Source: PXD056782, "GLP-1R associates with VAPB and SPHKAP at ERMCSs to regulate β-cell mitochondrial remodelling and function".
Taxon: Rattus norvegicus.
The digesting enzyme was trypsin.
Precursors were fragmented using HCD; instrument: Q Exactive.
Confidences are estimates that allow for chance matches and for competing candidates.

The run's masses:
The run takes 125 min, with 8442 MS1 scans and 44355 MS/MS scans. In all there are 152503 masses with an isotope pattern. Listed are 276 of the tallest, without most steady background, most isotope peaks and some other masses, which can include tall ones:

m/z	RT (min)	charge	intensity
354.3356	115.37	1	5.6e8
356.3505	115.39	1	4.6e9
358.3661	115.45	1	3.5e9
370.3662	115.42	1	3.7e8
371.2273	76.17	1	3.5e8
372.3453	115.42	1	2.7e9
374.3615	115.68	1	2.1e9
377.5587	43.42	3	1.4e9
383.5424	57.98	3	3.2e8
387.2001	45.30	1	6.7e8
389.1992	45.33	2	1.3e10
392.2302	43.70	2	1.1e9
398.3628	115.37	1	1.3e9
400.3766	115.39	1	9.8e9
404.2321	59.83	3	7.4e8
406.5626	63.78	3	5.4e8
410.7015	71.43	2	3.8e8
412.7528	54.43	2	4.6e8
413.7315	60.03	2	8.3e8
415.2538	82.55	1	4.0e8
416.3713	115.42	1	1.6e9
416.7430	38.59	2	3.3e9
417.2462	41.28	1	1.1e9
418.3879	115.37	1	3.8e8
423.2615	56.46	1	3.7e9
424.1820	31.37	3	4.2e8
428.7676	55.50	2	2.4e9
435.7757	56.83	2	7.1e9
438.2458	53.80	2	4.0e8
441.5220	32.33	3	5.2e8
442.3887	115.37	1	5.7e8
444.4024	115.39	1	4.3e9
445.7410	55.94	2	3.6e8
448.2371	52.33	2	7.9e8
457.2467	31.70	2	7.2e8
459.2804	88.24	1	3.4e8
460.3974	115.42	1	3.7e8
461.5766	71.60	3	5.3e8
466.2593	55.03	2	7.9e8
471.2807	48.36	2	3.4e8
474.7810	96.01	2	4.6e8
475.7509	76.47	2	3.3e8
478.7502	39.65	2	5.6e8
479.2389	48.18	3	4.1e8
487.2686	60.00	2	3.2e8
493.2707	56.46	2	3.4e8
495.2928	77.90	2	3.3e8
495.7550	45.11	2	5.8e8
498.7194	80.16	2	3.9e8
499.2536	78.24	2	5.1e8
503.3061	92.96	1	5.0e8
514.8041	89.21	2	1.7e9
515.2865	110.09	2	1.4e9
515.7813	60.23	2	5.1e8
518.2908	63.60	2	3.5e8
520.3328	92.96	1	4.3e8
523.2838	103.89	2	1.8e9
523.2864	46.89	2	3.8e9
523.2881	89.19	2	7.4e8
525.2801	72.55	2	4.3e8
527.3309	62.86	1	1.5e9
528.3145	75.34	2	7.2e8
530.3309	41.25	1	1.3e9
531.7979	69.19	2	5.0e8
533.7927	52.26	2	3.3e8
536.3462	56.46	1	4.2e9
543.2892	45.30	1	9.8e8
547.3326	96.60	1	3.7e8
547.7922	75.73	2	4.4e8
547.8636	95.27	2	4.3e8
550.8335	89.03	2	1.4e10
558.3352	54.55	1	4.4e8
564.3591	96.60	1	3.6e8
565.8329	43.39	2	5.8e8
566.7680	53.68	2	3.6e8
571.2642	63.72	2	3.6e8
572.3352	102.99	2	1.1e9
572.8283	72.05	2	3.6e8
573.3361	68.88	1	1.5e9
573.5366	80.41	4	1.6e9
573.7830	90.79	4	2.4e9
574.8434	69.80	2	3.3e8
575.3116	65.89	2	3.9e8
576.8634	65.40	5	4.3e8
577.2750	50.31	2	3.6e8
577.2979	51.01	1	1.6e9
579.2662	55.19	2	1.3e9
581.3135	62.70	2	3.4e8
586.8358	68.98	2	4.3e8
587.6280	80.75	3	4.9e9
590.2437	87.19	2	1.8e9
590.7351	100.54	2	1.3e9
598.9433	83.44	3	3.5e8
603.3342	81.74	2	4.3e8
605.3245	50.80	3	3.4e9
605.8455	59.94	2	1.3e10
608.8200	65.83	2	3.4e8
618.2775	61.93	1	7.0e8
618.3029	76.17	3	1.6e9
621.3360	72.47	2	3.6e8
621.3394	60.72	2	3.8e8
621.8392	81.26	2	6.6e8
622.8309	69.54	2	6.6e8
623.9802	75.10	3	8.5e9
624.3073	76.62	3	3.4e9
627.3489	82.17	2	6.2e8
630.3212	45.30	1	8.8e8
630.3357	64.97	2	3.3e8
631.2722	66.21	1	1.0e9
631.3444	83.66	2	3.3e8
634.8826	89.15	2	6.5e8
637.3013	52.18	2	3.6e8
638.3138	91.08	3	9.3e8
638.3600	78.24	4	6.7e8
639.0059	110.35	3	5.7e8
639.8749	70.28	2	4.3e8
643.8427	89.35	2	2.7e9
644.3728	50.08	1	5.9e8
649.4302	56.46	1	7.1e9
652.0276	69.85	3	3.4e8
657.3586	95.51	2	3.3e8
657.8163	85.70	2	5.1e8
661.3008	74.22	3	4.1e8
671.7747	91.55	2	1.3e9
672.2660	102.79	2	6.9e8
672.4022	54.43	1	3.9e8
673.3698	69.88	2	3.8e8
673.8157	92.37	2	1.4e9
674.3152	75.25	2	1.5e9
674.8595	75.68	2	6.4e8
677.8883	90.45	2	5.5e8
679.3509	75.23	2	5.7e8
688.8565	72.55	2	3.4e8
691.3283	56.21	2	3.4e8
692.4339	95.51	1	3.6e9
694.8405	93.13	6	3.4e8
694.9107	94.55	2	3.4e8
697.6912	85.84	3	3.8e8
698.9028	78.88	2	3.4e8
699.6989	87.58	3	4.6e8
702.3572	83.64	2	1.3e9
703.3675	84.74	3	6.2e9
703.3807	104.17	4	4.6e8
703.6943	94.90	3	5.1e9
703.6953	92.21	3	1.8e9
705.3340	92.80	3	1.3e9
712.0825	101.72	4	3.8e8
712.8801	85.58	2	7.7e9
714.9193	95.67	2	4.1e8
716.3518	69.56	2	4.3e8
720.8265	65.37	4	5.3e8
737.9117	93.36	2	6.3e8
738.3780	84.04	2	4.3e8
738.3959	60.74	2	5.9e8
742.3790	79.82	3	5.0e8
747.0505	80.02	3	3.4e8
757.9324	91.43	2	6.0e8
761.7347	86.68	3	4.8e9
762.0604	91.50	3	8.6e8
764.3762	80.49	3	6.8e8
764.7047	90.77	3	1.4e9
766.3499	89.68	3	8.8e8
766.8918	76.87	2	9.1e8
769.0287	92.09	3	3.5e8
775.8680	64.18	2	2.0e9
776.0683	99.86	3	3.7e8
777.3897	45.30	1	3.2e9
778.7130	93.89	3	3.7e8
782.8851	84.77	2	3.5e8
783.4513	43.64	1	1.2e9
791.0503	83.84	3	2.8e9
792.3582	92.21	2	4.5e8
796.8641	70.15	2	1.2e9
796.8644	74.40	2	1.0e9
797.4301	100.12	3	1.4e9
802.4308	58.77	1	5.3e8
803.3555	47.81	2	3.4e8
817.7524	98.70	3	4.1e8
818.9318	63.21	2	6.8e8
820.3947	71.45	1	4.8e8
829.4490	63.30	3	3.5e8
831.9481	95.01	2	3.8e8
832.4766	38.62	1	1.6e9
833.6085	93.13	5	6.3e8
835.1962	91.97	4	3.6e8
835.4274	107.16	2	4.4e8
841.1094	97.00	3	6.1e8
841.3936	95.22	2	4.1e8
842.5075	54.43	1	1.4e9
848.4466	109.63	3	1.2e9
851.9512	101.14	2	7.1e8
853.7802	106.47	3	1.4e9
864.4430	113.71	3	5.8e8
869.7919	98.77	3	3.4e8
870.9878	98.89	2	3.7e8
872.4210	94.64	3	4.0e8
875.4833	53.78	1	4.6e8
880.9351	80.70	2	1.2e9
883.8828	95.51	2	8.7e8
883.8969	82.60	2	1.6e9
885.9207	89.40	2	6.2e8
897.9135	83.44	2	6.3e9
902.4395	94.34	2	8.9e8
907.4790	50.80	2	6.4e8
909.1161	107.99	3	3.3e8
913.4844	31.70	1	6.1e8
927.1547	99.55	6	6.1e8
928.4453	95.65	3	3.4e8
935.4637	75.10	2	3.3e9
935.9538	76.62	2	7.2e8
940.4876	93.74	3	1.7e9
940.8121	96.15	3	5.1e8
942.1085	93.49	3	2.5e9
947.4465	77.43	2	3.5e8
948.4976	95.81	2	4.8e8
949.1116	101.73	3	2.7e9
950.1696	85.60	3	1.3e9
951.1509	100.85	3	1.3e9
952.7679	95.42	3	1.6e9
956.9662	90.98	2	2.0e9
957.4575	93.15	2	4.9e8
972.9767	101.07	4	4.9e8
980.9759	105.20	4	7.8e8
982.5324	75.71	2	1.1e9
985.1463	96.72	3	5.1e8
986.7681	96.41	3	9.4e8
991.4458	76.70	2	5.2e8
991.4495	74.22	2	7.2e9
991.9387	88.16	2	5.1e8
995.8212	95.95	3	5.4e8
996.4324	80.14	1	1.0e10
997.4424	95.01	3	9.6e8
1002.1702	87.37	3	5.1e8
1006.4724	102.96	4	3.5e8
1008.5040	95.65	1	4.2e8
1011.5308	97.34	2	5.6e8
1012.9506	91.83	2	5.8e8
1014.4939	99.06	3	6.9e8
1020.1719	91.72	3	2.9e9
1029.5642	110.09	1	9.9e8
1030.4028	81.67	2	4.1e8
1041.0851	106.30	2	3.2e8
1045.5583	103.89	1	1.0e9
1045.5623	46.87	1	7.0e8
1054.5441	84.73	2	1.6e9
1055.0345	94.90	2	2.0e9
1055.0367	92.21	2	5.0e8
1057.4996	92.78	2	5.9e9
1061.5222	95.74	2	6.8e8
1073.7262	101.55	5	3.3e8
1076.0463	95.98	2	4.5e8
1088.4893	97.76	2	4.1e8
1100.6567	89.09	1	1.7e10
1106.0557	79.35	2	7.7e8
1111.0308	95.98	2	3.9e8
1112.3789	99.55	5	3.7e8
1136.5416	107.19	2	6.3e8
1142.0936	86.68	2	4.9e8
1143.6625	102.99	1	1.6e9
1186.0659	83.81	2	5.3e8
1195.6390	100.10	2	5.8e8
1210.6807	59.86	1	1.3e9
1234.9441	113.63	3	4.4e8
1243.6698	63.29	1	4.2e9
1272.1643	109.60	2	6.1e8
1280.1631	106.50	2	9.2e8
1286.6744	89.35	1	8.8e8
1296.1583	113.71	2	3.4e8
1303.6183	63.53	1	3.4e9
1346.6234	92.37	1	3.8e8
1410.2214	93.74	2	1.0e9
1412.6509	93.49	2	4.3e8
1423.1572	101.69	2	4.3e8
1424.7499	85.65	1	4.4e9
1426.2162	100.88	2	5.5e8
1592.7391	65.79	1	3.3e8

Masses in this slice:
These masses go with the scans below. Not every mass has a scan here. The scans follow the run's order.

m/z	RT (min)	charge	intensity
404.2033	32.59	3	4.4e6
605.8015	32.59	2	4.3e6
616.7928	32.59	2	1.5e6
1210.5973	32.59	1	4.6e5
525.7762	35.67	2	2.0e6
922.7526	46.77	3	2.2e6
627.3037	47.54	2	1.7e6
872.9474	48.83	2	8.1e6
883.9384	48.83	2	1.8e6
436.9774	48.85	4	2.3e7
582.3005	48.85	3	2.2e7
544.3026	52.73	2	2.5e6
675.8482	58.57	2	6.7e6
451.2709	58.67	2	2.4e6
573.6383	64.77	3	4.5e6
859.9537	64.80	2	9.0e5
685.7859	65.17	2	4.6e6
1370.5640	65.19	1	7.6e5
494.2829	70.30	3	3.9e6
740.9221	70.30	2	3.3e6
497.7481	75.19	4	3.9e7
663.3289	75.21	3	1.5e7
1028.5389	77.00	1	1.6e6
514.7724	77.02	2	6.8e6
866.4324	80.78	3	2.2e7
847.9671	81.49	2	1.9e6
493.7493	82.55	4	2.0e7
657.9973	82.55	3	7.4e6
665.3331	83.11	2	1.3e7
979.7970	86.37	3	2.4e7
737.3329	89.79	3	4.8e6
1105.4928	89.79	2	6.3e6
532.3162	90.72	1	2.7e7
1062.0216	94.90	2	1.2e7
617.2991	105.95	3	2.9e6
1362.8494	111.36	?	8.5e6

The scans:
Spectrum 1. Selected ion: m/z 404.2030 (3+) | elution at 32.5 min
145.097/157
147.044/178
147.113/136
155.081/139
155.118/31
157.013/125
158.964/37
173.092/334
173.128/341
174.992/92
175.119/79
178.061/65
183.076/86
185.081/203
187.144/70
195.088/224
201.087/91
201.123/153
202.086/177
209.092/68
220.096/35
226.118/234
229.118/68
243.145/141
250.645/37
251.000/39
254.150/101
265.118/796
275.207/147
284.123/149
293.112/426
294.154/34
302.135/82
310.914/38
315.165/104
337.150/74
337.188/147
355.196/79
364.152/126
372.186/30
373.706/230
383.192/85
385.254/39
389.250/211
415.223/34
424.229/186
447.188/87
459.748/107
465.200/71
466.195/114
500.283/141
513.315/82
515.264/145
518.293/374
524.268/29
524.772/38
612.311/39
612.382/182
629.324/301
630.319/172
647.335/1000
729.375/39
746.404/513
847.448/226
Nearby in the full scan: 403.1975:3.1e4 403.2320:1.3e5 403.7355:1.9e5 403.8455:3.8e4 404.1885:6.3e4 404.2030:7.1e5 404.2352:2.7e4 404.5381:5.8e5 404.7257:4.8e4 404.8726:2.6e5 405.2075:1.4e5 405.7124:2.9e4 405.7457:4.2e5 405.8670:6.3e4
Interpreted peaks: 145.097 (AT-CO internal); 147.113 (y1); 155.081 (AT-H2O internal); 173.092 (AT internal); 173.128 (TV-CO internal); 183.076 (EA-H2O internal); 201.087 (EA internal); 201.123 (TV internal); 229.118 (VE internal); 243.145 (NK internal); 250.645 (y4-H2O 2+); 265.118 (a2); 275.207 (y2); 284.123 (EAT-H2O internal); 293.112 (b2); 302.135 (EAT internal); 315.165 (y5-H2O 2+); 364.152 (b3); 372.186 (ENK internal); 373.706 (y6 2+); 389.250 (y3); 415.223 (y7-H2O 2+); 424.229 (y7 2+); 447.188 (b4-H2O); 459.748 (y8 2+); 465.200 (b4); 500.283 (y4-H2O); 515.264 (y9-H2O 2+); 518.293 (y4); 524.268 (y9 2+); 524.772 (y9 2+ 13C); 629.324 (y5-H2O); 647.335 (y5); 729.375 (y6-NH3); 746.404 (y6); 847.448 (y7)
Peptide call: YEATVEENKK (high)
Probably co-isolated: GHVQPIR/2 at m/z 403.74, with 175.119 (y1); 195.088 (b2); 294.154 (b3); 385.254 (y3); 513.315 (y4); 612.382 (y5)

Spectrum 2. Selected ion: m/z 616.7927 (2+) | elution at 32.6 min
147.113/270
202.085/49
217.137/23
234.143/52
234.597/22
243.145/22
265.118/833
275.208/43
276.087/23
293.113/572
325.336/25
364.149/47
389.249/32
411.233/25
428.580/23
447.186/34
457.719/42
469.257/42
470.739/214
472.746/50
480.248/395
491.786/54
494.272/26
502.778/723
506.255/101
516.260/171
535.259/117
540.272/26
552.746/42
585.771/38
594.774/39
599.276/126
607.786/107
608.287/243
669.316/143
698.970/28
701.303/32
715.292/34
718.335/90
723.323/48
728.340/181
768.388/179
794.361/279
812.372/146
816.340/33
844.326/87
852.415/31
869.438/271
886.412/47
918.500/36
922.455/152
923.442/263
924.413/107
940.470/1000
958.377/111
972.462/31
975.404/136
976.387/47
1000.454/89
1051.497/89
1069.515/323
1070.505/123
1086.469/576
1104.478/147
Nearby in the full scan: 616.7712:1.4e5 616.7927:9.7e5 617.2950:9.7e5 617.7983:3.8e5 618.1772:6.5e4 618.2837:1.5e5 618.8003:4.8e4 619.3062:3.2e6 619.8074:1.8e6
Relative to scan 1, the neutral mass is about 21.98 Da heavier. The peaks in common include that scan's b2, b3, y1, y2 and y3. Moved by the same mass, divided by the ion's charge: scan 1's y4 to 540.272, y5 to 669.316, y6 to 768.388, y7 to 869.438, y8 2+ to 470.739.
Interpreted peaks: 147.113 (y1); 243.145 (NK internal); 265.118 (a2); 275.208 (y2); 293.113 (b2); 364.149 (b3); 389.249 (y3); 447.186 (b4-H2O); 470.739 (y8 2+); 535.259 (y9 2+); 540.272 (y4); 607.786 (precursor-H2O 2+); 669.316 (y5); 768.388 (y6); 816.340 (a7); 844.326 (b7); 852.415 (y7-NH3); 869.438 (y7); 922.455 (y8-H2O); 923.442 (y8-NH3); 940.470 (y8); 958.377 (b8); 1051.497 (y9-H2O); 1069.515 (y9); 1086.469 (b9)
Peptide call: YEATVEENKK and a sodium ion in place of a proton (+21.982 Da), position not fixed by the fragments (fairly high)

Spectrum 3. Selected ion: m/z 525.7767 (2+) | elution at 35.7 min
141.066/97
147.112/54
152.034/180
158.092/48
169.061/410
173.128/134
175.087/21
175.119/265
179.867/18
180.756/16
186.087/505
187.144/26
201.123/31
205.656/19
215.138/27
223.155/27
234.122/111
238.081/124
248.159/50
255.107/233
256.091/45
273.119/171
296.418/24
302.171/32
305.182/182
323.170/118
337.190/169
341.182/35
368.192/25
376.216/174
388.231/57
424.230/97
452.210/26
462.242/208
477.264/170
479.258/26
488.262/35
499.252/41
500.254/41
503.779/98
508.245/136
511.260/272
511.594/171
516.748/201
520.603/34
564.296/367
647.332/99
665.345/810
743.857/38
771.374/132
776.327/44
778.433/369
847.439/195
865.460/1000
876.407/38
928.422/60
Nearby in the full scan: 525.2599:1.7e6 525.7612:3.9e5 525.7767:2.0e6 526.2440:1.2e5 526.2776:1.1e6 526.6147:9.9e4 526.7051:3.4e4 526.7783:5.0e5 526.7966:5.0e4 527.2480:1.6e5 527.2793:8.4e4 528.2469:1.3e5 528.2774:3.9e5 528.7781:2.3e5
Interpreted peaks: 147.112 (y1); 158.092 (a2); 169.061 (b2-NH3); 173.128 (SL-CO internal); 186.087 (b2); 187.144 (LT-CO internal); 201.123 (SL internal); 215.138 (LT internal); 248.159 (y2); 255.107 (b3-H2O); 256.091 (b3-NH3); 273.119 (b3); 302.171 (SLT internal); 305.182 (y3); 368.192 (b4-H2O); 376.216 (y4); 424.230 (y9-H2O 2+); 477.264 (y5); 488.262 (y10-H2O 2+); 564.296 (y6); 647.332 (y7-H2O); 665.345 (y7); 778.433 (y8); 847.439 (y9-H2O); 865.460 (y9)
Peptide call: GQSLTSTAGTK (high)

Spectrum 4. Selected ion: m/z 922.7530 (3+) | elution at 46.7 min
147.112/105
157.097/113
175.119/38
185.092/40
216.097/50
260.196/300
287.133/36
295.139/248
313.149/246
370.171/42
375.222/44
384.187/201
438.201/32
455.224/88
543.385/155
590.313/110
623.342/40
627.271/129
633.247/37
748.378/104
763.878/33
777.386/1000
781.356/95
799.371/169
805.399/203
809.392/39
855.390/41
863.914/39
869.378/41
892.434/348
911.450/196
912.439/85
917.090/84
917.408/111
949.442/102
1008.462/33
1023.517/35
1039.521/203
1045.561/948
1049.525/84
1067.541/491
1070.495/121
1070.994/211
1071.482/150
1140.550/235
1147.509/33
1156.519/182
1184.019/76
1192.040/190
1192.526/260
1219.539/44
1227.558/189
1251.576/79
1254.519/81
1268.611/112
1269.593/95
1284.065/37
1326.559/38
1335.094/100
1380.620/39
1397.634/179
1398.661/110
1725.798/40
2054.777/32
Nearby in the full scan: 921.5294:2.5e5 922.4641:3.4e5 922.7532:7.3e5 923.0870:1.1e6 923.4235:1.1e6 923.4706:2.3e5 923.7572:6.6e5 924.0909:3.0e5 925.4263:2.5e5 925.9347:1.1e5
Interpreted peaks: 147.112 (y1); 157.097 (a2); 185.092 (b2); 216.097 (SQ internal); 260.196 (y2); 287.133 (SQA internal); 295.139 (b3-H2O); 313.149 (b3); 375.222 (y3); 384.187 (b4); 438.201 (b5-NH3); 455.224 (b5); 590.313 (y5); 627.271 (b7); 748.378 (y7); 805.399 (y8); 869.378 (b9); 892.434 (y9); 949.442 (y18 2+); 1070.495 (y20 2+); 1070.994 (y20 2+ 13C); 1140.550 (y11); 1147.509 (y22-H2O 2+); 1156.519 (y22 2+); 1192.040 (y23 2+); 1227.558 (y24 2+); 1251.576 (y12-NH3); 1268.611 (y12); 1335.094 (y26 2+); 1380.620 (y13-NH3); 1397.634 (y13)
Peptide call: PSQAAGDNQGDEAKEQTFSGGTSQDIK (high)

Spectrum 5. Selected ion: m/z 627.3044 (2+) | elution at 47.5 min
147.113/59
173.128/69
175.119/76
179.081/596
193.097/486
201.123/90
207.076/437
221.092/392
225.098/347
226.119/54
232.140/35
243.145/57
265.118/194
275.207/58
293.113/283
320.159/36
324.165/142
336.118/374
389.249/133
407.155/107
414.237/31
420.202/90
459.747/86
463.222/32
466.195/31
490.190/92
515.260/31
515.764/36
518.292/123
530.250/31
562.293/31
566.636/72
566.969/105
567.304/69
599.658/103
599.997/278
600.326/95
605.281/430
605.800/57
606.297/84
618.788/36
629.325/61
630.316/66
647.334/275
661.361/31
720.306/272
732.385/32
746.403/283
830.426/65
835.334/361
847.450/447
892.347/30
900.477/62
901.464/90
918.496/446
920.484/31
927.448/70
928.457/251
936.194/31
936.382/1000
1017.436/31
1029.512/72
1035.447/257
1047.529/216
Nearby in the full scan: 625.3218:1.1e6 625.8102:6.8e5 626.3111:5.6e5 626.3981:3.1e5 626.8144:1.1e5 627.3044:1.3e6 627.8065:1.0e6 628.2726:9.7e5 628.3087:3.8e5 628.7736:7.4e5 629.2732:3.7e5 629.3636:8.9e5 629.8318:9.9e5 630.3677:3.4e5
Relative to scan 1, the neutral mass is about 43.01 Da heavier. The peaks in common include that scan's y1, y2, y3, y4, y5, y6, y7 and y8 2+. Moved by the same mass: scan 1's b2 to 336.118, b3 to 407.155.
Interpreted peaks: 147.113 (y1); 173.128 (TV-CO internal); 179.081 (a1); 201.123 (TV internal); 207.076 (b1); 243.145 (NK internal); 275.207 (y2); 336.118 (b2); 389.249 (y3); 407.155 (b3); 459.747 (y8 2+); 490.190 (b4-H2O); 515.260 (y9-H2O 2+); 515.764 (y9-H2O 2+ 13C); 518.292 (y4); 618.788 (precursor-NH3 2+); 629.325 (y5-H2O); 647.334 (y5); 746.403 (y6); 830.426 (y7-NH3); 847.450 (y7); 900.477 (y8-H2O); 901.464 (y8-NH3); 918.496 (y8); 1029.512 (y9-H2O); 1047.529 (y9)
Peptide call: (+43.01)-YEATVEENKK (fairly high)

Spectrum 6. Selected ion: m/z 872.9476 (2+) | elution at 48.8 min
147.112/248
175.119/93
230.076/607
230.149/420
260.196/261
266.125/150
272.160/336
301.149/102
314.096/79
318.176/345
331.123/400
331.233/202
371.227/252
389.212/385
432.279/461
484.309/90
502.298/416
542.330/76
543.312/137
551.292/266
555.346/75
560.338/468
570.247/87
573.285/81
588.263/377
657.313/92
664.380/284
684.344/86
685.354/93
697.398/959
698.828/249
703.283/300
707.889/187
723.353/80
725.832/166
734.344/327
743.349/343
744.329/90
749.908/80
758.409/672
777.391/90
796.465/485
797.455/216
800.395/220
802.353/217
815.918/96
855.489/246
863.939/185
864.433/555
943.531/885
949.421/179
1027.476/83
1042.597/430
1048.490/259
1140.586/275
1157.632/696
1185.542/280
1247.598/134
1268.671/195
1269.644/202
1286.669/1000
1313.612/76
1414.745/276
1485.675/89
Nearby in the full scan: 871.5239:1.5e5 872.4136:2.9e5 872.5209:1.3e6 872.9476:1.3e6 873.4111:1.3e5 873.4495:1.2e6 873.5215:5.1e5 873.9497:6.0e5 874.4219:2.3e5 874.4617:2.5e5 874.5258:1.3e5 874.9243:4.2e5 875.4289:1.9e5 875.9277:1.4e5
Interpreted peaks: 147.112 (y1); 230.076 (b2); 230.149 (TK internal); 260.196 (y2); 266.125 (HQ internal); 301.149 (QTA internal); 314.096 (b3-NH3); 331.123 (b3); 331.233 (y3); 432.279 (y4); 542.330 (y5-H2O); 543.312 (y5-NH3); 560.338 (y5); 570.247 (b5-H2O); 588.263 (b5); 657.313 (b11 2+); 697.398 (y6); 698.828 (b12-H2O 2+); 703.283 (b6); 707.889 (y12 2+); 734.344 (b13-H2O 2+); 743.349 (b13 2+); 758.409 (y13 2+); 796.465 (y7); 802.353 (b7); 815.918 (y14 2+); 863.939 (precursor-H2O 2+); 864.433 (precursor-NH3 2+); 943.531 (y8); 949.421 (b8); 1042.597 (y9); 1048.490 (b9); 1157.632 (y10); 1185.542 (b10); 1268.671 (y11-H2O); 1269.644 (y11-NH3); 1286.669 (y11); 1313.612 (b11); 1485.675 (b13)
Peptide call: NDTKEDVFVHQTAIK (high)

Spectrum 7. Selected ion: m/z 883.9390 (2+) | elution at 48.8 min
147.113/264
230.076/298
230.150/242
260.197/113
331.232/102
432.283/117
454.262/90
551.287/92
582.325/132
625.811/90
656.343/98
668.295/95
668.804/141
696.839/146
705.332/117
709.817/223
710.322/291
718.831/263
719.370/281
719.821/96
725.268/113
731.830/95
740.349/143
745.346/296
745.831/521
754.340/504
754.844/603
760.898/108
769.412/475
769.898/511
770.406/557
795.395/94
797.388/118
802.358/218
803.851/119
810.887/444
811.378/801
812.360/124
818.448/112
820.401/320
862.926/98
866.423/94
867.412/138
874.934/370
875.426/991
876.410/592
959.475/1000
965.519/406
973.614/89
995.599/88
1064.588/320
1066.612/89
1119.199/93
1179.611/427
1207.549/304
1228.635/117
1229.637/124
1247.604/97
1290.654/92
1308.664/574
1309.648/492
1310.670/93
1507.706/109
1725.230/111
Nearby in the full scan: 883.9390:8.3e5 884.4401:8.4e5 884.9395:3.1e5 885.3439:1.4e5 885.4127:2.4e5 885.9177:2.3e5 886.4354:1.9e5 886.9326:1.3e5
Interpreted peaks: none made
Peptide call: unknown

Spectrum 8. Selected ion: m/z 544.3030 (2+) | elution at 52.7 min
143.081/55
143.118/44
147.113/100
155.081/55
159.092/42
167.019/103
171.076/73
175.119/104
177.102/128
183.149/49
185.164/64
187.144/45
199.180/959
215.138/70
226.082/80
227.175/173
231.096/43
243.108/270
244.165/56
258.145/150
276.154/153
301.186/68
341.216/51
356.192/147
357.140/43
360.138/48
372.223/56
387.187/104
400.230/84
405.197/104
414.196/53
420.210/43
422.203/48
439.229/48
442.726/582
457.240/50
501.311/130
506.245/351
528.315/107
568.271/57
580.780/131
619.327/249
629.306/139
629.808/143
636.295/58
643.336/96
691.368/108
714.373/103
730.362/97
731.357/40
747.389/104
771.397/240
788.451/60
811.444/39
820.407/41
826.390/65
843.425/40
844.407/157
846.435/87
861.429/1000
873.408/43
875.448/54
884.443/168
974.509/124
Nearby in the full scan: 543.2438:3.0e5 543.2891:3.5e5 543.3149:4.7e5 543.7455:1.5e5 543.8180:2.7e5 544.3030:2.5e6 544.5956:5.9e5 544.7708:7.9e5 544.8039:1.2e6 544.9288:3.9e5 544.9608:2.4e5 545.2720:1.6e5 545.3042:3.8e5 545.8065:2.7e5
Interpreted peaks: 147.113 (y1); 187.144 (LT-CO internal); 199.180 (a2); 215.138 (LT internal); 227.175 (b2); 231.096 (TE internal); 243.108 (NQ internal); 258.145 (y2-H2O); 276.154 (y2); 341.216 (b3); 356.192 (INQ internal); 360.138 (TEE internal); 387.187 (y3-H2O); 405.197 (y3); 457.240 (NQLT internal); 506.245 (y4); 619.327 (y5); 730.362 (y6-NH3); 747.389 (y6); 843.425 (y7-H2O); 844.407 (y7-NH3); 861.429 (y7); 974.509 (y8)
Peptide call: LINQLTEEK (high)

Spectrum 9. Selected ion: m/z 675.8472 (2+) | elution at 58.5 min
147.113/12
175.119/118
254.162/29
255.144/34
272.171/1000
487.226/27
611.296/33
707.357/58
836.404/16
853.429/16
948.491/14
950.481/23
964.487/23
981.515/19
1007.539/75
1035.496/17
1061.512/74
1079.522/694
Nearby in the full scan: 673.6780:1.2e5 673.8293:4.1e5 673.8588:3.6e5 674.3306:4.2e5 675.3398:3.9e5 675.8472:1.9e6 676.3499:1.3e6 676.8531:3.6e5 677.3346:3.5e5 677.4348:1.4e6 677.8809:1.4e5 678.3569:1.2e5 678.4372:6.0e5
Interpreted peaks: 175.119 (y1); 254.162 (y2-H2O); 255.144 (y2-NH3); 272.171 (y2); 707.357 (b6); 836.404 (b7); 964.487 (b8); 1061.512 (b9-H2O); 1079.522 (b9)
Peptide call: ELLTLDEKDPR + a sodium ion in place of a proton (+21.982 Da) (site open) (fairly high)

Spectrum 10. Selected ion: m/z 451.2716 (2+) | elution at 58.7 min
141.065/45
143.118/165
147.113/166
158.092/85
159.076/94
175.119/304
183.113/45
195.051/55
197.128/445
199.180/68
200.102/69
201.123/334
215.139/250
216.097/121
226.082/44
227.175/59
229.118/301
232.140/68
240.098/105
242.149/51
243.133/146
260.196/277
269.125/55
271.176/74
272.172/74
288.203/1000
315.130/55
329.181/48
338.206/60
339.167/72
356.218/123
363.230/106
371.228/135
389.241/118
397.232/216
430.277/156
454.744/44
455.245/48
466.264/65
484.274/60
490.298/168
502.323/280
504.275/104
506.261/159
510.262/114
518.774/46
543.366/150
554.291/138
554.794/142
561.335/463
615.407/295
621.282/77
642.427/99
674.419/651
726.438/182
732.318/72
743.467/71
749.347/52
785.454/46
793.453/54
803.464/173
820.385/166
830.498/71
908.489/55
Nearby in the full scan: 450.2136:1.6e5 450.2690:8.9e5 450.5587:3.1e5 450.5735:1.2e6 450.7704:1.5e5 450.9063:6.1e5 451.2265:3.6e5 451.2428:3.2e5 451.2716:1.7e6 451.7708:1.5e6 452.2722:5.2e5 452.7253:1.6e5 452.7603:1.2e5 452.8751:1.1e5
Interpreted peaks: 141.065 (b2-H2O); 147.113 (y1); 159.076 (b2); 260.196 (y2); 269.125 (b3-H2O); 363.230 (y6-H2O 2+); 371.228 (y3-H2O); 389.241 (y3); 502.323 (y4); 615.407 (y5); 726.438 (y6-NH3); 743.467 (y6); 830.498 (y7)
Peptide call: ASQILEIK (high)

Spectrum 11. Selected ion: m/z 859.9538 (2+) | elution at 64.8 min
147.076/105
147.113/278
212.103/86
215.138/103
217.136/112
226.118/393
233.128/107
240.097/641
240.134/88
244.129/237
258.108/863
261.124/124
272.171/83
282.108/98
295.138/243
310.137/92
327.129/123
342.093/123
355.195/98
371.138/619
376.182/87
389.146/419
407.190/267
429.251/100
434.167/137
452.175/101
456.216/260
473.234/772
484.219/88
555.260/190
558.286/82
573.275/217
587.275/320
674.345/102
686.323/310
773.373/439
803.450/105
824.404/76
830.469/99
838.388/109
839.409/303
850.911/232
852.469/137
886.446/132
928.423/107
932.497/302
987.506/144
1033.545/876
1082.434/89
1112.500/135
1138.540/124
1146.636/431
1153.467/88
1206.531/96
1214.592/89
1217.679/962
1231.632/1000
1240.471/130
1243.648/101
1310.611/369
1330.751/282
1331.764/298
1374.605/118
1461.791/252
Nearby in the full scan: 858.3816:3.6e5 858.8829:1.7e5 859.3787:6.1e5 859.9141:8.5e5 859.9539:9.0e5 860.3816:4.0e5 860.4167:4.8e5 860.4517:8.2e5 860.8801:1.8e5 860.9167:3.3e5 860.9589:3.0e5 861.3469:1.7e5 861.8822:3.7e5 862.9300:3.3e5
Interpreted peaks: 147.113 (y1); 215.138 (LT internal); 240.097 (b2-H2O); 258.108 (b2); 371.138 (b3-H2O); 389.146 (b3); 429.251 (MIAL internal); 484.219 (b4-H2O); 555.260 (b5-H2O); 573.275 (b5); 803.450 (y7); 932.497 (y8); 1033.545 (y9); 1146.636 (y10); 1217.679 (y11); 1330.751 (y12); 1331.764 (y12 13C); 1461.791 (y13)
Peptide call: EQMIALTEANETLKK (high)

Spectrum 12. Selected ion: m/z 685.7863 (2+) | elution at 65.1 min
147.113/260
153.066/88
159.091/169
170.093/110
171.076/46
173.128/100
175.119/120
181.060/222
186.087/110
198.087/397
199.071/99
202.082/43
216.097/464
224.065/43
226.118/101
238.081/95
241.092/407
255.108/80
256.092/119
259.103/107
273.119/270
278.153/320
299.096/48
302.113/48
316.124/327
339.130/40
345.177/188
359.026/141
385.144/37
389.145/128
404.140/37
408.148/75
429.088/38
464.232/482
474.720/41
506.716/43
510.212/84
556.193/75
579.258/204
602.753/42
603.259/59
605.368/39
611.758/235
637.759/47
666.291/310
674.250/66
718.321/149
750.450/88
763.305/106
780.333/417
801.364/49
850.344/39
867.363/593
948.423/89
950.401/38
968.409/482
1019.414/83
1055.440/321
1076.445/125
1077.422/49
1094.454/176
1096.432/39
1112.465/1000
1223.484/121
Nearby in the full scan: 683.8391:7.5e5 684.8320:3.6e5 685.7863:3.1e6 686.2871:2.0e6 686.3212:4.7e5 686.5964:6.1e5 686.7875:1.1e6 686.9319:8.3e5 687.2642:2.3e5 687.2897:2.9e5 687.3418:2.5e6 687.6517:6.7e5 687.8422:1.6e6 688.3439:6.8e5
Interpreted peaks: 147.113 (y1); 159.091 (imm(W)); 186.087 (QG internal); 202.082 (SN internal); 241.092 (b2-H2O); 255.108 (QGS-H2O internal); 259.103 (b2); 273.119 (QGS internal); 278.153 (y2); 299.096 (b3-NH3); 302.113 (DW internal); 316.124 (b3); 385.144 (b4-H2O); 389.145 (SDW internal); 404.140 (SNSD internal); 464.232 (y3); 579.258 (y4); 611.758 (y11-H2O 2+); 666.291 (y5); 763.305 (y6-NH3); 780.333 (y6); 850.344 (y7-NH3); 867.363 (y7); 950.401 (y8-H2O); 968.409 (y8); 1055.440 (y9); 1094.454 (y10-H2O); 1112.465 (y10)
Peptide call: (+43.01)-SQGSTSNSDWMK (fairly high)

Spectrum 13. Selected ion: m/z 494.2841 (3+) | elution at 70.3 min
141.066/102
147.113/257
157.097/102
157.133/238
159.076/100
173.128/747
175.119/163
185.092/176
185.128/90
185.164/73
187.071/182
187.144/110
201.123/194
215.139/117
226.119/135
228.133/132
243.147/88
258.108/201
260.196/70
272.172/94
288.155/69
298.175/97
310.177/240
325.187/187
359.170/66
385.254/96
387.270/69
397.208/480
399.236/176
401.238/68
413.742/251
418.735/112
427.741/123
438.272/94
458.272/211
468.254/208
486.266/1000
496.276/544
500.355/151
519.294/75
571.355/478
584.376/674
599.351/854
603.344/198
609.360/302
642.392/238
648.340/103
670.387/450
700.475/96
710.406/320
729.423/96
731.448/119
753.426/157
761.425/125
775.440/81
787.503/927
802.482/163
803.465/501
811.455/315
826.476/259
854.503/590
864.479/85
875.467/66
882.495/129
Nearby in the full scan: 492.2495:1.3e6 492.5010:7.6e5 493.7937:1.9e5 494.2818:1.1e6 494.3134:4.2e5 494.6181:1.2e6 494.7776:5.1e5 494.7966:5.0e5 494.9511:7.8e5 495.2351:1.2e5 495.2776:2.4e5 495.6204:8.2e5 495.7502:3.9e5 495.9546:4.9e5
Interpreted peaks: 147.113 (y1); 310.177 (y2); 397.208 (y3); 399.236 (b3); 401.238 (TLVS internal); 427.741 (b8-H2O 2+); 458.272 (a4); 468.254 (b4-H2O); 486.266 (b4); 496.276 (y4); 571.355 (a5); 599.351 (b5); 609.360 (y5); 642.392 (a6); 670.387 (b6); 710.406 (y6); 753.426 (b7-H2O); 811.455 (y7); 864.479 (y8-H2O); 882.495 (y8)
Peptide call: RLESIATTLVSYK (high)

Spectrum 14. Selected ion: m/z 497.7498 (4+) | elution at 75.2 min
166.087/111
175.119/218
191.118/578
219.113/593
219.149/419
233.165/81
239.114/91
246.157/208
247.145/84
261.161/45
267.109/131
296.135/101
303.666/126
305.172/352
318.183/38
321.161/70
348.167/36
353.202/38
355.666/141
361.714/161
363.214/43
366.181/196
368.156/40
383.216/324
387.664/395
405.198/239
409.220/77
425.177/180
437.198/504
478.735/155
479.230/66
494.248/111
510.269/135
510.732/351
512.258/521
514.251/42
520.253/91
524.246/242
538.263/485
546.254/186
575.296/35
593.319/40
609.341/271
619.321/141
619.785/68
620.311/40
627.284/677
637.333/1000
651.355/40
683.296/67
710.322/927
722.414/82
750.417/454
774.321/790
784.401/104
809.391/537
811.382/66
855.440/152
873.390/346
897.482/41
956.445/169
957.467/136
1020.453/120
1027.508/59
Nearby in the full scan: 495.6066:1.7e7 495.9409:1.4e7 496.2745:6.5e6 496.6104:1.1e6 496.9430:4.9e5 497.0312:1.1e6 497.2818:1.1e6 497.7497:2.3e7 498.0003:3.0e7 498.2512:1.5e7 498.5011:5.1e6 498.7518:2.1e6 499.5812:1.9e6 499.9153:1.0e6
Interpreted peaks: 175.119 (y1); 191.118 (FA-CO internal); 219.113 (FA internal); 219.149 (FV-CO internal); 233.165 (IF-CO internal); 239.114 (TH internal); 246.157 (y2); 247.145 (FV internal); 261.161 (IF internal); 267.109 (HE internal); 296.135 (GTH internal); 318.183 (AFV internal); 348.167 (HEV-H2O internal); 355.666 (y6-CH4SO 2+); 366.181 (HEV internal); 368.156 (THE internal); 383.216 (y3); 387.664 (y6 2+); 405.198 (y7-CH4SO 2+); 409.220 (b4); 425.177 (GTHE internal); 437.198 (y7 2+); 478.735 (y8-CH4SO 2+); 494.248 (y4-H2O); 510.269 (a5); 510.732 (y8 2+); 512.258 (y4); 514.251 (y9-CH4SO 2+); 520.253 (b5-H2O); 538.263 (b5); 546.254 (y9 2+); 609.341 (a6); 619.321 (b6-H2O); 619.785 (y10 2+); 627.284 (y5); 637.333 (b6); 710.322 (y6-CH4SO); 750.417 (b7); 774.321 (y6); 809.391 (y7-CH4SO); 873.390 (y7); 897.482 (b8); 1020.453 (y8)
Peptide call: LGTHEVIFAFVM(+15.99)DEHAR (high)

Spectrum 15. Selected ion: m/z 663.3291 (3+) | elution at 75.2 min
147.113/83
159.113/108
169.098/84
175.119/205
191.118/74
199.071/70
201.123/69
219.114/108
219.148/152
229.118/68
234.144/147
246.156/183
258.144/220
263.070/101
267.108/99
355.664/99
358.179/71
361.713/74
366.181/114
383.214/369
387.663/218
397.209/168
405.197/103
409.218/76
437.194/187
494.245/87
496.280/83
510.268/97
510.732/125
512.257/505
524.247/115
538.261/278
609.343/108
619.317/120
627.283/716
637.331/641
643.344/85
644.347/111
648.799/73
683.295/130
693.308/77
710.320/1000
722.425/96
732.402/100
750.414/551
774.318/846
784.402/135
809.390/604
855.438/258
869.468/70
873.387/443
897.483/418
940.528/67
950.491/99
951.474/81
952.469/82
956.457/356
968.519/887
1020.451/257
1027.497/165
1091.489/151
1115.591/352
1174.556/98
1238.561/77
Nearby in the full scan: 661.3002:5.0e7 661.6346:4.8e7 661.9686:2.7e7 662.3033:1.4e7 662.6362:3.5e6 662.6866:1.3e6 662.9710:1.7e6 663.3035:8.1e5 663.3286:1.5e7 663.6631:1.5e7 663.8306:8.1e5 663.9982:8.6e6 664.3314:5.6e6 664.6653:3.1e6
The same neutral mass as scan 14, in a different charge state and at about the same time. Recurring here: that scan's y4, y5, y6, y6 2+, y7, y7 2+, y8 and y8 2+.
Interpreted peaks: 175.119 (y1); 191.118 (FA-CO internal); 201.123 (EV-CO internal); 219.114 (FA internal); 229.118 (EV internal); 246.156 (y2); 263.070 (M(+15.99)D internal); 267.108 (HE internal); 355.664 (y6-CH4SO 2+); 366.181 (FAF internal); 383.214 (y3); 387.663 (y6 2+); 405.197 (y7-CH4SO 2+); 409.218 (b4); 437.194 (y7 2+); 494.245 (y4-H2O); 510.268 (a5); 510.732 (y8 2+); 512.257 (y4); 538.261 (b5); 619.317 (b6-H2O); 627.283 (y5); 637.331 (b6); 710.320 (y6-CH4SO); 732.402 (b7-H2O); 750.414 (b7); 774.318 (y6); 809.390 (y7-CH4SO); 873.387 (y7); 897.483 (b8); 940.528 (a9); 956.457 (y8-CH4SO); 968.519 (b9); 1020.451 (y8); 1027.497 (y9-CH4SO); 1091.489 (y9); 1115.591 (b10); 1174.556 (y10-CH4SO); 1238.561 (y10)
Peptide call: LGTHEVIFAFVM(+15.99)DEHAR (high)

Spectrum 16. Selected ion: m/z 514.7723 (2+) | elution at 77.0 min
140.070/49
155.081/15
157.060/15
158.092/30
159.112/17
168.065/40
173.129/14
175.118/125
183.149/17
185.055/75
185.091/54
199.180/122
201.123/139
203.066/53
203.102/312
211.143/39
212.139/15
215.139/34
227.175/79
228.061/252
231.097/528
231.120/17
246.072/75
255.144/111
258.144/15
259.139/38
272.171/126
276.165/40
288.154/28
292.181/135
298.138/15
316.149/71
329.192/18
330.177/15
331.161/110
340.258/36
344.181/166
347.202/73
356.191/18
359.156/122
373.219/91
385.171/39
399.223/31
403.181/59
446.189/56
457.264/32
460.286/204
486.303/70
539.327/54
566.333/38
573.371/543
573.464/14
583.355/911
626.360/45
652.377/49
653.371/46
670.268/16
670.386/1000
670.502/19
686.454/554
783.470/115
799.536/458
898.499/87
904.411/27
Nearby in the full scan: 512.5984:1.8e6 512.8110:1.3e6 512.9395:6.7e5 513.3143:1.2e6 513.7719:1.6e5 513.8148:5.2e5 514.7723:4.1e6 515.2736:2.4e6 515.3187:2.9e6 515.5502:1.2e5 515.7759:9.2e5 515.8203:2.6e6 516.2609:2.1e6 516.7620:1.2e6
Interpreted peaks: 158.092 (y1-NH3); 173.129 (IS-CO internal); 175.118 (y1); 183.149 (PL-CO internal); 185.091 (SP internal); 201.123 (IS internal); 211.143 (PL internal); 215.139 (LT internal); 228.061 (b2-H2O); 246.072 (b2); 255.144 (y2-NH3); 272.171 (y2); 292.181 (y5 2+); 298.138 (DIS-H2O internal); 316.149 (DIS internal); 331.161 (a3); 356.191 (y3-NH3); 359.156 (b3); 373.219 (y3); 399.223 (SPLT internal); 446.189 (b4); 486.303 (y4); 566.333 (y5-NH3); 583.355 (y5); 652.377 (y6-H2O); 670.386 (y6); 783.470 (y7); 898.499 (y8)
Peptide call: (+43.01)-SDISPLTPR (fairly high)

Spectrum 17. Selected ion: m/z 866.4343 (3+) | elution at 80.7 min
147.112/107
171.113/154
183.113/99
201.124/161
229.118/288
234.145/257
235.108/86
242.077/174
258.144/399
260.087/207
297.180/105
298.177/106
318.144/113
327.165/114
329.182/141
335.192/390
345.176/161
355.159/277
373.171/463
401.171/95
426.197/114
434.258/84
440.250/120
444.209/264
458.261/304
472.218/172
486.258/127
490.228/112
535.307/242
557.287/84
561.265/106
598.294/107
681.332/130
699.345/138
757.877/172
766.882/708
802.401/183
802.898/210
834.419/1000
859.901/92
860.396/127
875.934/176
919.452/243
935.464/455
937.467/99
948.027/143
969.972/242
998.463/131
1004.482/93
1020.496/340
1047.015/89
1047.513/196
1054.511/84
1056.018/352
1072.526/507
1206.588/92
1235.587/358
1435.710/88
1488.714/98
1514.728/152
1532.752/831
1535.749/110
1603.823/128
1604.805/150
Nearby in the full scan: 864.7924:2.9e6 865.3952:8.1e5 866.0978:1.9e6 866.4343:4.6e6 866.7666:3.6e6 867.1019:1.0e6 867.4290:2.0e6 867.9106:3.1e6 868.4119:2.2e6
Interpreted peaks: 147.112 (y1); 171.113 (GL internal); 201.124 (a2); 229.118 (b2); 234.145 (y2); 235.108 (SF internal); 242.077 (DSG-H2O internal); 258.144 (SGL internal); 260.087 (DSG internal); 298.177 (PSL internal); 329.182 (SGLA internal); 335.192 (y3); 345.176 (a4); 355.159 (b4-H2O); 373.171 (b4); 434.258 (y4); 458.261 (a5); 486.258 (b5); 535.307 (y5); 557.287 (b6); 598.294 (PSLYH internal); 699.345 (PSLYHT internal); 757.877 (y14-H2O 2+); 766.882 (y14 2+); 802.401 (y15 2+); 802.898 (y15 2+ 13C); 834.419 (y8); 875.934 (y16 2+); 919.452 (y17 2+); 935.464 (y9); 969.972 (y18 2+); 1020.496 (y19 2+); 1047.015 (y20-H2O 2+); 1047.513 (y20-NH3 2+); 1054.511 (y10-H2O); 1056.018 (y20 2+); 1072.526 (y10); 1235.587 (y11); 1435.710 (y13); 1532.752 (y14)
Peptide call: LDSGLATTSFAPSLYHTPSDTVTSK at M+1 (high)

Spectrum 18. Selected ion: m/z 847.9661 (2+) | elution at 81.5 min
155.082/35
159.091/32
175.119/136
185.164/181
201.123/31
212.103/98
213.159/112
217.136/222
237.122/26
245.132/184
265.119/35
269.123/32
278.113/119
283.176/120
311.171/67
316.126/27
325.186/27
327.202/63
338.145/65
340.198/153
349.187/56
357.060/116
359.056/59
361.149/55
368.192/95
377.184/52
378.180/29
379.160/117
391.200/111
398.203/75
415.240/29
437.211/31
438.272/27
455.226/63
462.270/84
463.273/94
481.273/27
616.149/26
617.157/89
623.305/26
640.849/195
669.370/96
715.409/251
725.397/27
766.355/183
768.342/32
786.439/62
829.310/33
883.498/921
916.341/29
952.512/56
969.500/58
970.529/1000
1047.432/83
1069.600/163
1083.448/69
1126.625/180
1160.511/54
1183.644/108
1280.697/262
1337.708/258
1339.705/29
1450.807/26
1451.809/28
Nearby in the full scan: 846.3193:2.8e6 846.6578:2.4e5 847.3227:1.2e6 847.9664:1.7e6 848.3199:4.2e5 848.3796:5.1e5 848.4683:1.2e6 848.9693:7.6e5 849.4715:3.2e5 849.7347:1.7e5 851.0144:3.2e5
Interpreted peaks: 155.082 (GP internal); 175.119 (y1); 201.123 (SL internal); 212.103 (GPG internal); 217.136 (a2); 245.132 (b2); 269.123 (GPGG internal); 311.171 (PGGV internal); 325.186 (LGPG internal); 398.203 (PGGVS internal); 415.240 (b4); 640.849 (y14 2+); 669.370 (y15 2+); 715.409 (y7); 725.397 (b8); 786.439 (y8); 883.498 (y9); 952.512 (y10-H2O); 970.529 (y10); 1069.600 (y11); 1126.625 (y12); 1183.644 (y13); 1280.697 (y14); 1337.708 (y15); 1450.807 (y16); 1451.809 (y16 13C)
Peptide call: MLLGPGGVSPAPATSLAR (high)

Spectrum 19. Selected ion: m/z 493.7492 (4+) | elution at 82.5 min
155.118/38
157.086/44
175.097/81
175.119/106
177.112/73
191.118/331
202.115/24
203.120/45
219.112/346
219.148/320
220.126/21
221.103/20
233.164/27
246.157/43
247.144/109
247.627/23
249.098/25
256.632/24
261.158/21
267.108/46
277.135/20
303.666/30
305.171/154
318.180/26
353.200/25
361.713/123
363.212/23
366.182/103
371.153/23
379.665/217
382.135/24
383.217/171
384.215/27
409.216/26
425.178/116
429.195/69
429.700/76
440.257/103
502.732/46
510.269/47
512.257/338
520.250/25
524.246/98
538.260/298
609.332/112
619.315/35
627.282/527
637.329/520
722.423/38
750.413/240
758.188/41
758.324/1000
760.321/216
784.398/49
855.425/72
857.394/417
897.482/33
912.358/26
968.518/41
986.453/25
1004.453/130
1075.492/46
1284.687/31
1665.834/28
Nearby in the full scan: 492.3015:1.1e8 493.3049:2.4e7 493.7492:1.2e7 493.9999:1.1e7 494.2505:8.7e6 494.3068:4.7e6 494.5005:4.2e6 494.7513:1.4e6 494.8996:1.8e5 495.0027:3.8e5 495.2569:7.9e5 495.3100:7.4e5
Compared with scan 15, the neutral mass is about 16.00 Da lighter. The peaks in common include scan 15's b7, b8, b9, y1, y2, y3, y4 and y5. Shifted by that mass, divided by the ion's charge: that scan's y6 to 758.324, y6 2+ to 379.665, y7 to 857.394, y7 2+ to 429.195, y8 to 1004.453.
Interpreted peaks: 175.119 (y1); 191.118 (FA-CO internal); 219.112 (FA internal); 219.148 (FV-CO internal); 233.164 (IF-CO internal); 246.157 (y2); 247.144 (FV internal); 247.627 (y4-H2O 2+); 249.098 (HE-H2O internal); 256.632 (y4 2+); 261.158 (IF internal); 267.108 (HE internal); 318.180 (AFV internal); 366.182 (FAF internal); 371.153 (y6-NH3 2+); 379.665 (y6 2+); 382.135 (DEH internal); 383.217 (y3); 409.216 (b4); 425.178 (GTHE internal); 429.195 (y7 2+); 429.700 (y7 2+ 13C); 502.732 (y8 2+); 510.269 (a5); 512.257 (y4); 520.250 (b5-H2O); 538.260 (b5); 609.332 (a6); 619.315 (b6-H2O); 627.282 (y5); 637.329 (b6); 722.423 (a7); 750.413 (b7); 758.324 (y6); 857.394 (y7); 897.482 (b8); 968.518 (b9); 986.453 (y8-H2O); 1004.453 (y8); 1075.492 (y9)
Peptide call: LGTHEVIFAFVMDEHAR (high)

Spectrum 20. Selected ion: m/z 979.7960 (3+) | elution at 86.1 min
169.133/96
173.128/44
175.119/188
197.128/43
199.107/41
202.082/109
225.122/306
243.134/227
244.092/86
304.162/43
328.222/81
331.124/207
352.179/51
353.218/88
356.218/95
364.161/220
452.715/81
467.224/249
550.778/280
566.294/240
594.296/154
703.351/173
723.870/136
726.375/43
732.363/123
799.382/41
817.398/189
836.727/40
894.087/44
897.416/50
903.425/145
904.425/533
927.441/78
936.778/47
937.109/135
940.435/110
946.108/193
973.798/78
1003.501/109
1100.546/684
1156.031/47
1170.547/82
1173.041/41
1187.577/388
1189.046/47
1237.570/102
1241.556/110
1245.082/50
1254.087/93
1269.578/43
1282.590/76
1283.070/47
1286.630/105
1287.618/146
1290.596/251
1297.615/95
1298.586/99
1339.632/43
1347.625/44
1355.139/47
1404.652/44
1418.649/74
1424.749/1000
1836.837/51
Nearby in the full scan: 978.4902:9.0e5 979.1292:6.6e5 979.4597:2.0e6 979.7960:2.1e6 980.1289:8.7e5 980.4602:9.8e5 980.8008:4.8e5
Interpreted peaks: 169.133 (VP-CO internal); 175.119 (y1); 197.128 (VP internal); 202.082 (SN internal); 225.122 (b2-H2O); 243.134 (b2); 244.092 (NE internal); 304.162 (y2); 328.222 (a3); 331.124 (SNE internal); 352.179 (y5 2+); 356.218 (b3); 364.161 (PEH internal); 452.715 (y7 2+); 467.224 (y3); 550.778 (y9 2+); 566.294 (y4); 594.296 (y10 2+); 703.351 (y5); 799.382 (y6-H2O); 817.398 (y6); 904.425 (y7); 973.798 (precursor-H2O 3+); 1003.501 (y8); 1100.546 (y9); 1170.547 (y10-NH3); 1187.577 (y10); 1282.590 (y23-H2O 2+); 1283.070 (y23-NH3 2+); 1339.632 (y24-NH3 2+)
Peptide call: (+42.01)-SLICSISNEVPEHPCVSPVSNHVYER (high)

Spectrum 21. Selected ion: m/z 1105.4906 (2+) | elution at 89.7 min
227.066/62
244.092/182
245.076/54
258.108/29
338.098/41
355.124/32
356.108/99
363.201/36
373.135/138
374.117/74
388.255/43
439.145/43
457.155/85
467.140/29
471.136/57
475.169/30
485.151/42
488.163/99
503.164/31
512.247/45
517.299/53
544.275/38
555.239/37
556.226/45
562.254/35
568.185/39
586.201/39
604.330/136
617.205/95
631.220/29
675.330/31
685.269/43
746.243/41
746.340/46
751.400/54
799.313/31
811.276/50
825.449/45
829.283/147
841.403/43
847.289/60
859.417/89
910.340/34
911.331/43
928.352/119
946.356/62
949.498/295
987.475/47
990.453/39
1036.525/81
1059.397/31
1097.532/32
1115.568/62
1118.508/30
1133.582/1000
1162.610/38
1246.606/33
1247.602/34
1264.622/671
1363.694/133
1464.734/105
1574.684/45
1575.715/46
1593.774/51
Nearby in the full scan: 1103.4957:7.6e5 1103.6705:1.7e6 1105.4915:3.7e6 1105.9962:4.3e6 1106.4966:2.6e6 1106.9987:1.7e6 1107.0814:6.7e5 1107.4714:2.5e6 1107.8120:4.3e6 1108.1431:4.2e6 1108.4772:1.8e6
Interpreted peaks: 227.066 (b2-NH3); 244.092 (b2); 245.076 (ED internal); 258.108 (QE internal); 355.124 (b3-H2O); 356.108 (b3-NH3); 373.135 (b3); 374.117 (EDE internal); 388.255 (y3); 471.136 (b4-NH3); 475.169 (DEET internal); 488.163 (b4); 503.164 (EDEE internal); 517.299 (y4); 604.330 (y5); 617.205 (b5); 675.330 (PTFSEL internal); 746.243 (b6); 751.400 (y6); 829.283 (b7-H2O); 847.289 (b7); 928.352 (b8-H2O); 946.356 (b8); 949.498 (y8); 1036.525 (y9); 1059.397 (b9-H2O); 1115.568 (y10-H2O); 1133.582 (y10); 1246.606 (y11-H2O); 1247.602 (y11-NH3); 1264.622 (y11); 1363.694 (y12); 1464.734 (y13); 1593.774 (y14)
Peptide call: DQEDEETVMPSPTFSELQK (high)

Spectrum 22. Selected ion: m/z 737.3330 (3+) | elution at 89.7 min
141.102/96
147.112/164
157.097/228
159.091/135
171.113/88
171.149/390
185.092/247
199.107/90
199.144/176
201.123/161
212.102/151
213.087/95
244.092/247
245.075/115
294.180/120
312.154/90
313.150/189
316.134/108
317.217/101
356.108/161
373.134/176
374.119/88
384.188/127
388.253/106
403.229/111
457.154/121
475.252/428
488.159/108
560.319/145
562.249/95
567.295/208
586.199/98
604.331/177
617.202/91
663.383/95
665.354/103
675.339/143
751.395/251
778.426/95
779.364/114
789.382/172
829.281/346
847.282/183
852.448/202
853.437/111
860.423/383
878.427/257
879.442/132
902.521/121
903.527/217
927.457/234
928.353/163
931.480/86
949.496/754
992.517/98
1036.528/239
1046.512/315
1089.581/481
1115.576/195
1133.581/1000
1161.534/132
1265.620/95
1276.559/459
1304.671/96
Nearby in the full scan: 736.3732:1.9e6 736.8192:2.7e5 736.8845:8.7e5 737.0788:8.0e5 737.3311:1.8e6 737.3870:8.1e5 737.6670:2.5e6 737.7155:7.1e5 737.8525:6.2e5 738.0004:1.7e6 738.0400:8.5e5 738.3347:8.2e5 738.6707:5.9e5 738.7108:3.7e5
Same neutral mass as scan 21, at another charge and at about the same time. Recurring here: scan 21's b4, b5, y3, y5, y6, y8, y9 and y10.
Interpreted peaks: 147.112 (y1); 157.097 (PS-CO internal); 171.113 (PT-CO internal); 185.092 (PS internal); 199.107 (PT internal); 201.123 (TV internal); 244.092 (b2); 245.075 (ED internal); 316.134 (MPS internal); 356.108 (b3-NH3); 373.134 (b3); 374.119 (EDE internal); 388.253 (y3); 475.252 (y8 2+); 488.159 (b4); 562.249 (PTFSE internal); 567.295 (y10 2+); 604.331 (y5); 617.202 (b5); 751.395 (y6); 829.281 (b7-H2O); 852.448 (y7); 928.353 (b8-H2O); 931.480 (y8-H2O); 949.496 (y8); 1036.528 (y9); 1115.576 (y10-H2O); 1133.581 (y10)
Peptide call: DQEDEETVMPSPTFSELQK (high)

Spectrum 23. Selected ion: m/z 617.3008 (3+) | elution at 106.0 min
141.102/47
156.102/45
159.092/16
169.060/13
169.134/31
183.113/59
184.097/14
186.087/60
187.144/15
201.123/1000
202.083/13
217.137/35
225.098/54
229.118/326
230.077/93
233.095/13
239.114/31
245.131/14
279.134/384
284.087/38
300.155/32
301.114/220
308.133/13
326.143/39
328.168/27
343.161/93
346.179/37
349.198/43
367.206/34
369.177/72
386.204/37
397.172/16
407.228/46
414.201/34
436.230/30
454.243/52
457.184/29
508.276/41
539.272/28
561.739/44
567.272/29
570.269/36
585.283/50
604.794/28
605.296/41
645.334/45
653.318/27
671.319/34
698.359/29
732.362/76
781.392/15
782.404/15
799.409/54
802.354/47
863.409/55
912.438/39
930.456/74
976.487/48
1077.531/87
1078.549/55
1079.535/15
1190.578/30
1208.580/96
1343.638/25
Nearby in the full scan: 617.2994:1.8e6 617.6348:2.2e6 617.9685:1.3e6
Interpreted peaks: 186.087 (AN internal); 201.123 (a2); 202.083 (ND-CO internal); 217.137 (IM-CO internal); 225.098 (SH internal); 229.118 (b2); 230.077 (ND internal); 233.095 (MT internal); 239.114 (HT internal); 245.131 (IM internal); 279.134 (y2); 300.155 (b3); 301.114 (AND internal); 308.133 (SHT-H2O internal); 326.143 (SHT internal); 328.168 (IMT-H2O internal); 343.161 (NDI internal); 346.179 (IMT internal); 349.198 (HTK-H2O internal); 367.206 (HTK internal); 386.204 (a4); 397.172 (b4-NH3); 407.228 (y3); 414.201 (b4); 454.243 (SHTK internal); 457.184 (MSHT internal); 508.276 (y4); 539.272 (y9 2+); 604.794 (y10 2+); 605.296 (y10 2+ 13C); 645.334 (y5); 732.362 (y6); 863.409 (y7); 976.487 (y8); 1077.531 (y9); 1190.578 (y10-H2O); 1208.580 (y10)
Peptide call: DLANDIMTLMSHTKPY (high)

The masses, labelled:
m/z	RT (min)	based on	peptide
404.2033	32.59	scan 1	YEATVEENKK
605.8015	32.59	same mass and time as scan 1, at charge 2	YEATVEENKK
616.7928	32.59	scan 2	YEATVEENKK plus a sodium ion in place of a proton (+21.982 Da), site not determined
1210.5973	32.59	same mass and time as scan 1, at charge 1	YEATVEENKK
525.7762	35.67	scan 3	GQSLTSTAGTK
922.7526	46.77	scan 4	PSQAAGDNQGDEAKEQTFSGGTSQDIK
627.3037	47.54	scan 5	(+43.01)-YEATVEENKK
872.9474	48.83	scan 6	NDTKEDVFVHQTAIK
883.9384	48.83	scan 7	no label
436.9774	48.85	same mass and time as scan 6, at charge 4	NDTKEDVFVHQTAIK
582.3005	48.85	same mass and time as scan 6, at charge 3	NDTKEDVFVHQTAIK
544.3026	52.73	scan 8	LINQLTEEK
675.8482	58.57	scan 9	ELLTLDEKDPR + a sodium ion in place of a proton (+21.982 Da) (site open)
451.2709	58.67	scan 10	ASQILEIK
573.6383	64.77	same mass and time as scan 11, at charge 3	EQMIALTEANETLKK
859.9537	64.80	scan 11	EQMIALTEANETLKK
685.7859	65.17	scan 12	(+43.01)-SQGSTSNSDWMK
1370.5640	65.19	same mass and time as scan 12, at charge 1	(+43.01)-SQGSTSNSDWMK
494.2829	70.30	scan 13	RLESIATTLVSYK
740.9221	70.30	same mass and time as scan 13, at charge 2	RLESIATTLVSYK
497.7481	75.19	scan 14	LGTHEVIFAFVM(+15.99)DEHAR
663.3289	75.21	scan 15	LGTHEVIFAFVM(+15.99)DEHAR
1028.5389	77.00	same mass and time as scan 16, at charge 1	(+43.01)-SDISPLTPR
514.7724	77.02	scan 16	(+43.01)-SDISPLTPR
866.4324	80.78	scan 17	LDSGLATTSFAPSLYHTPSDTVTSK at M+1
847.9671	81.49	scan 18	MLLGPGGVSPAPATSLAR
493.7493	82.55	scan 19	LGTHEVIFAFVMDEHAR
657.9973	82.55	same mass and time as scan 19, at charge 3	LGTHEVIFAFVMDEHAR
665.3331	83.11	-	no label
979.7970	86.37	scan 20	(+42.01)-SLICSISNEVPEHPCVSPVSNHVYER
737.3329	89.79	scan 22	DQEDEETVMPSPTFSELQK
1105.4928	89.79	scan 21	DQEDEETVMPSPTFSELQK
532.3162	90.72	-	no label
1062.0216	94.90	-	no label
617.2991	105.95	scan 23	DLANDIMTLMSHTKPY
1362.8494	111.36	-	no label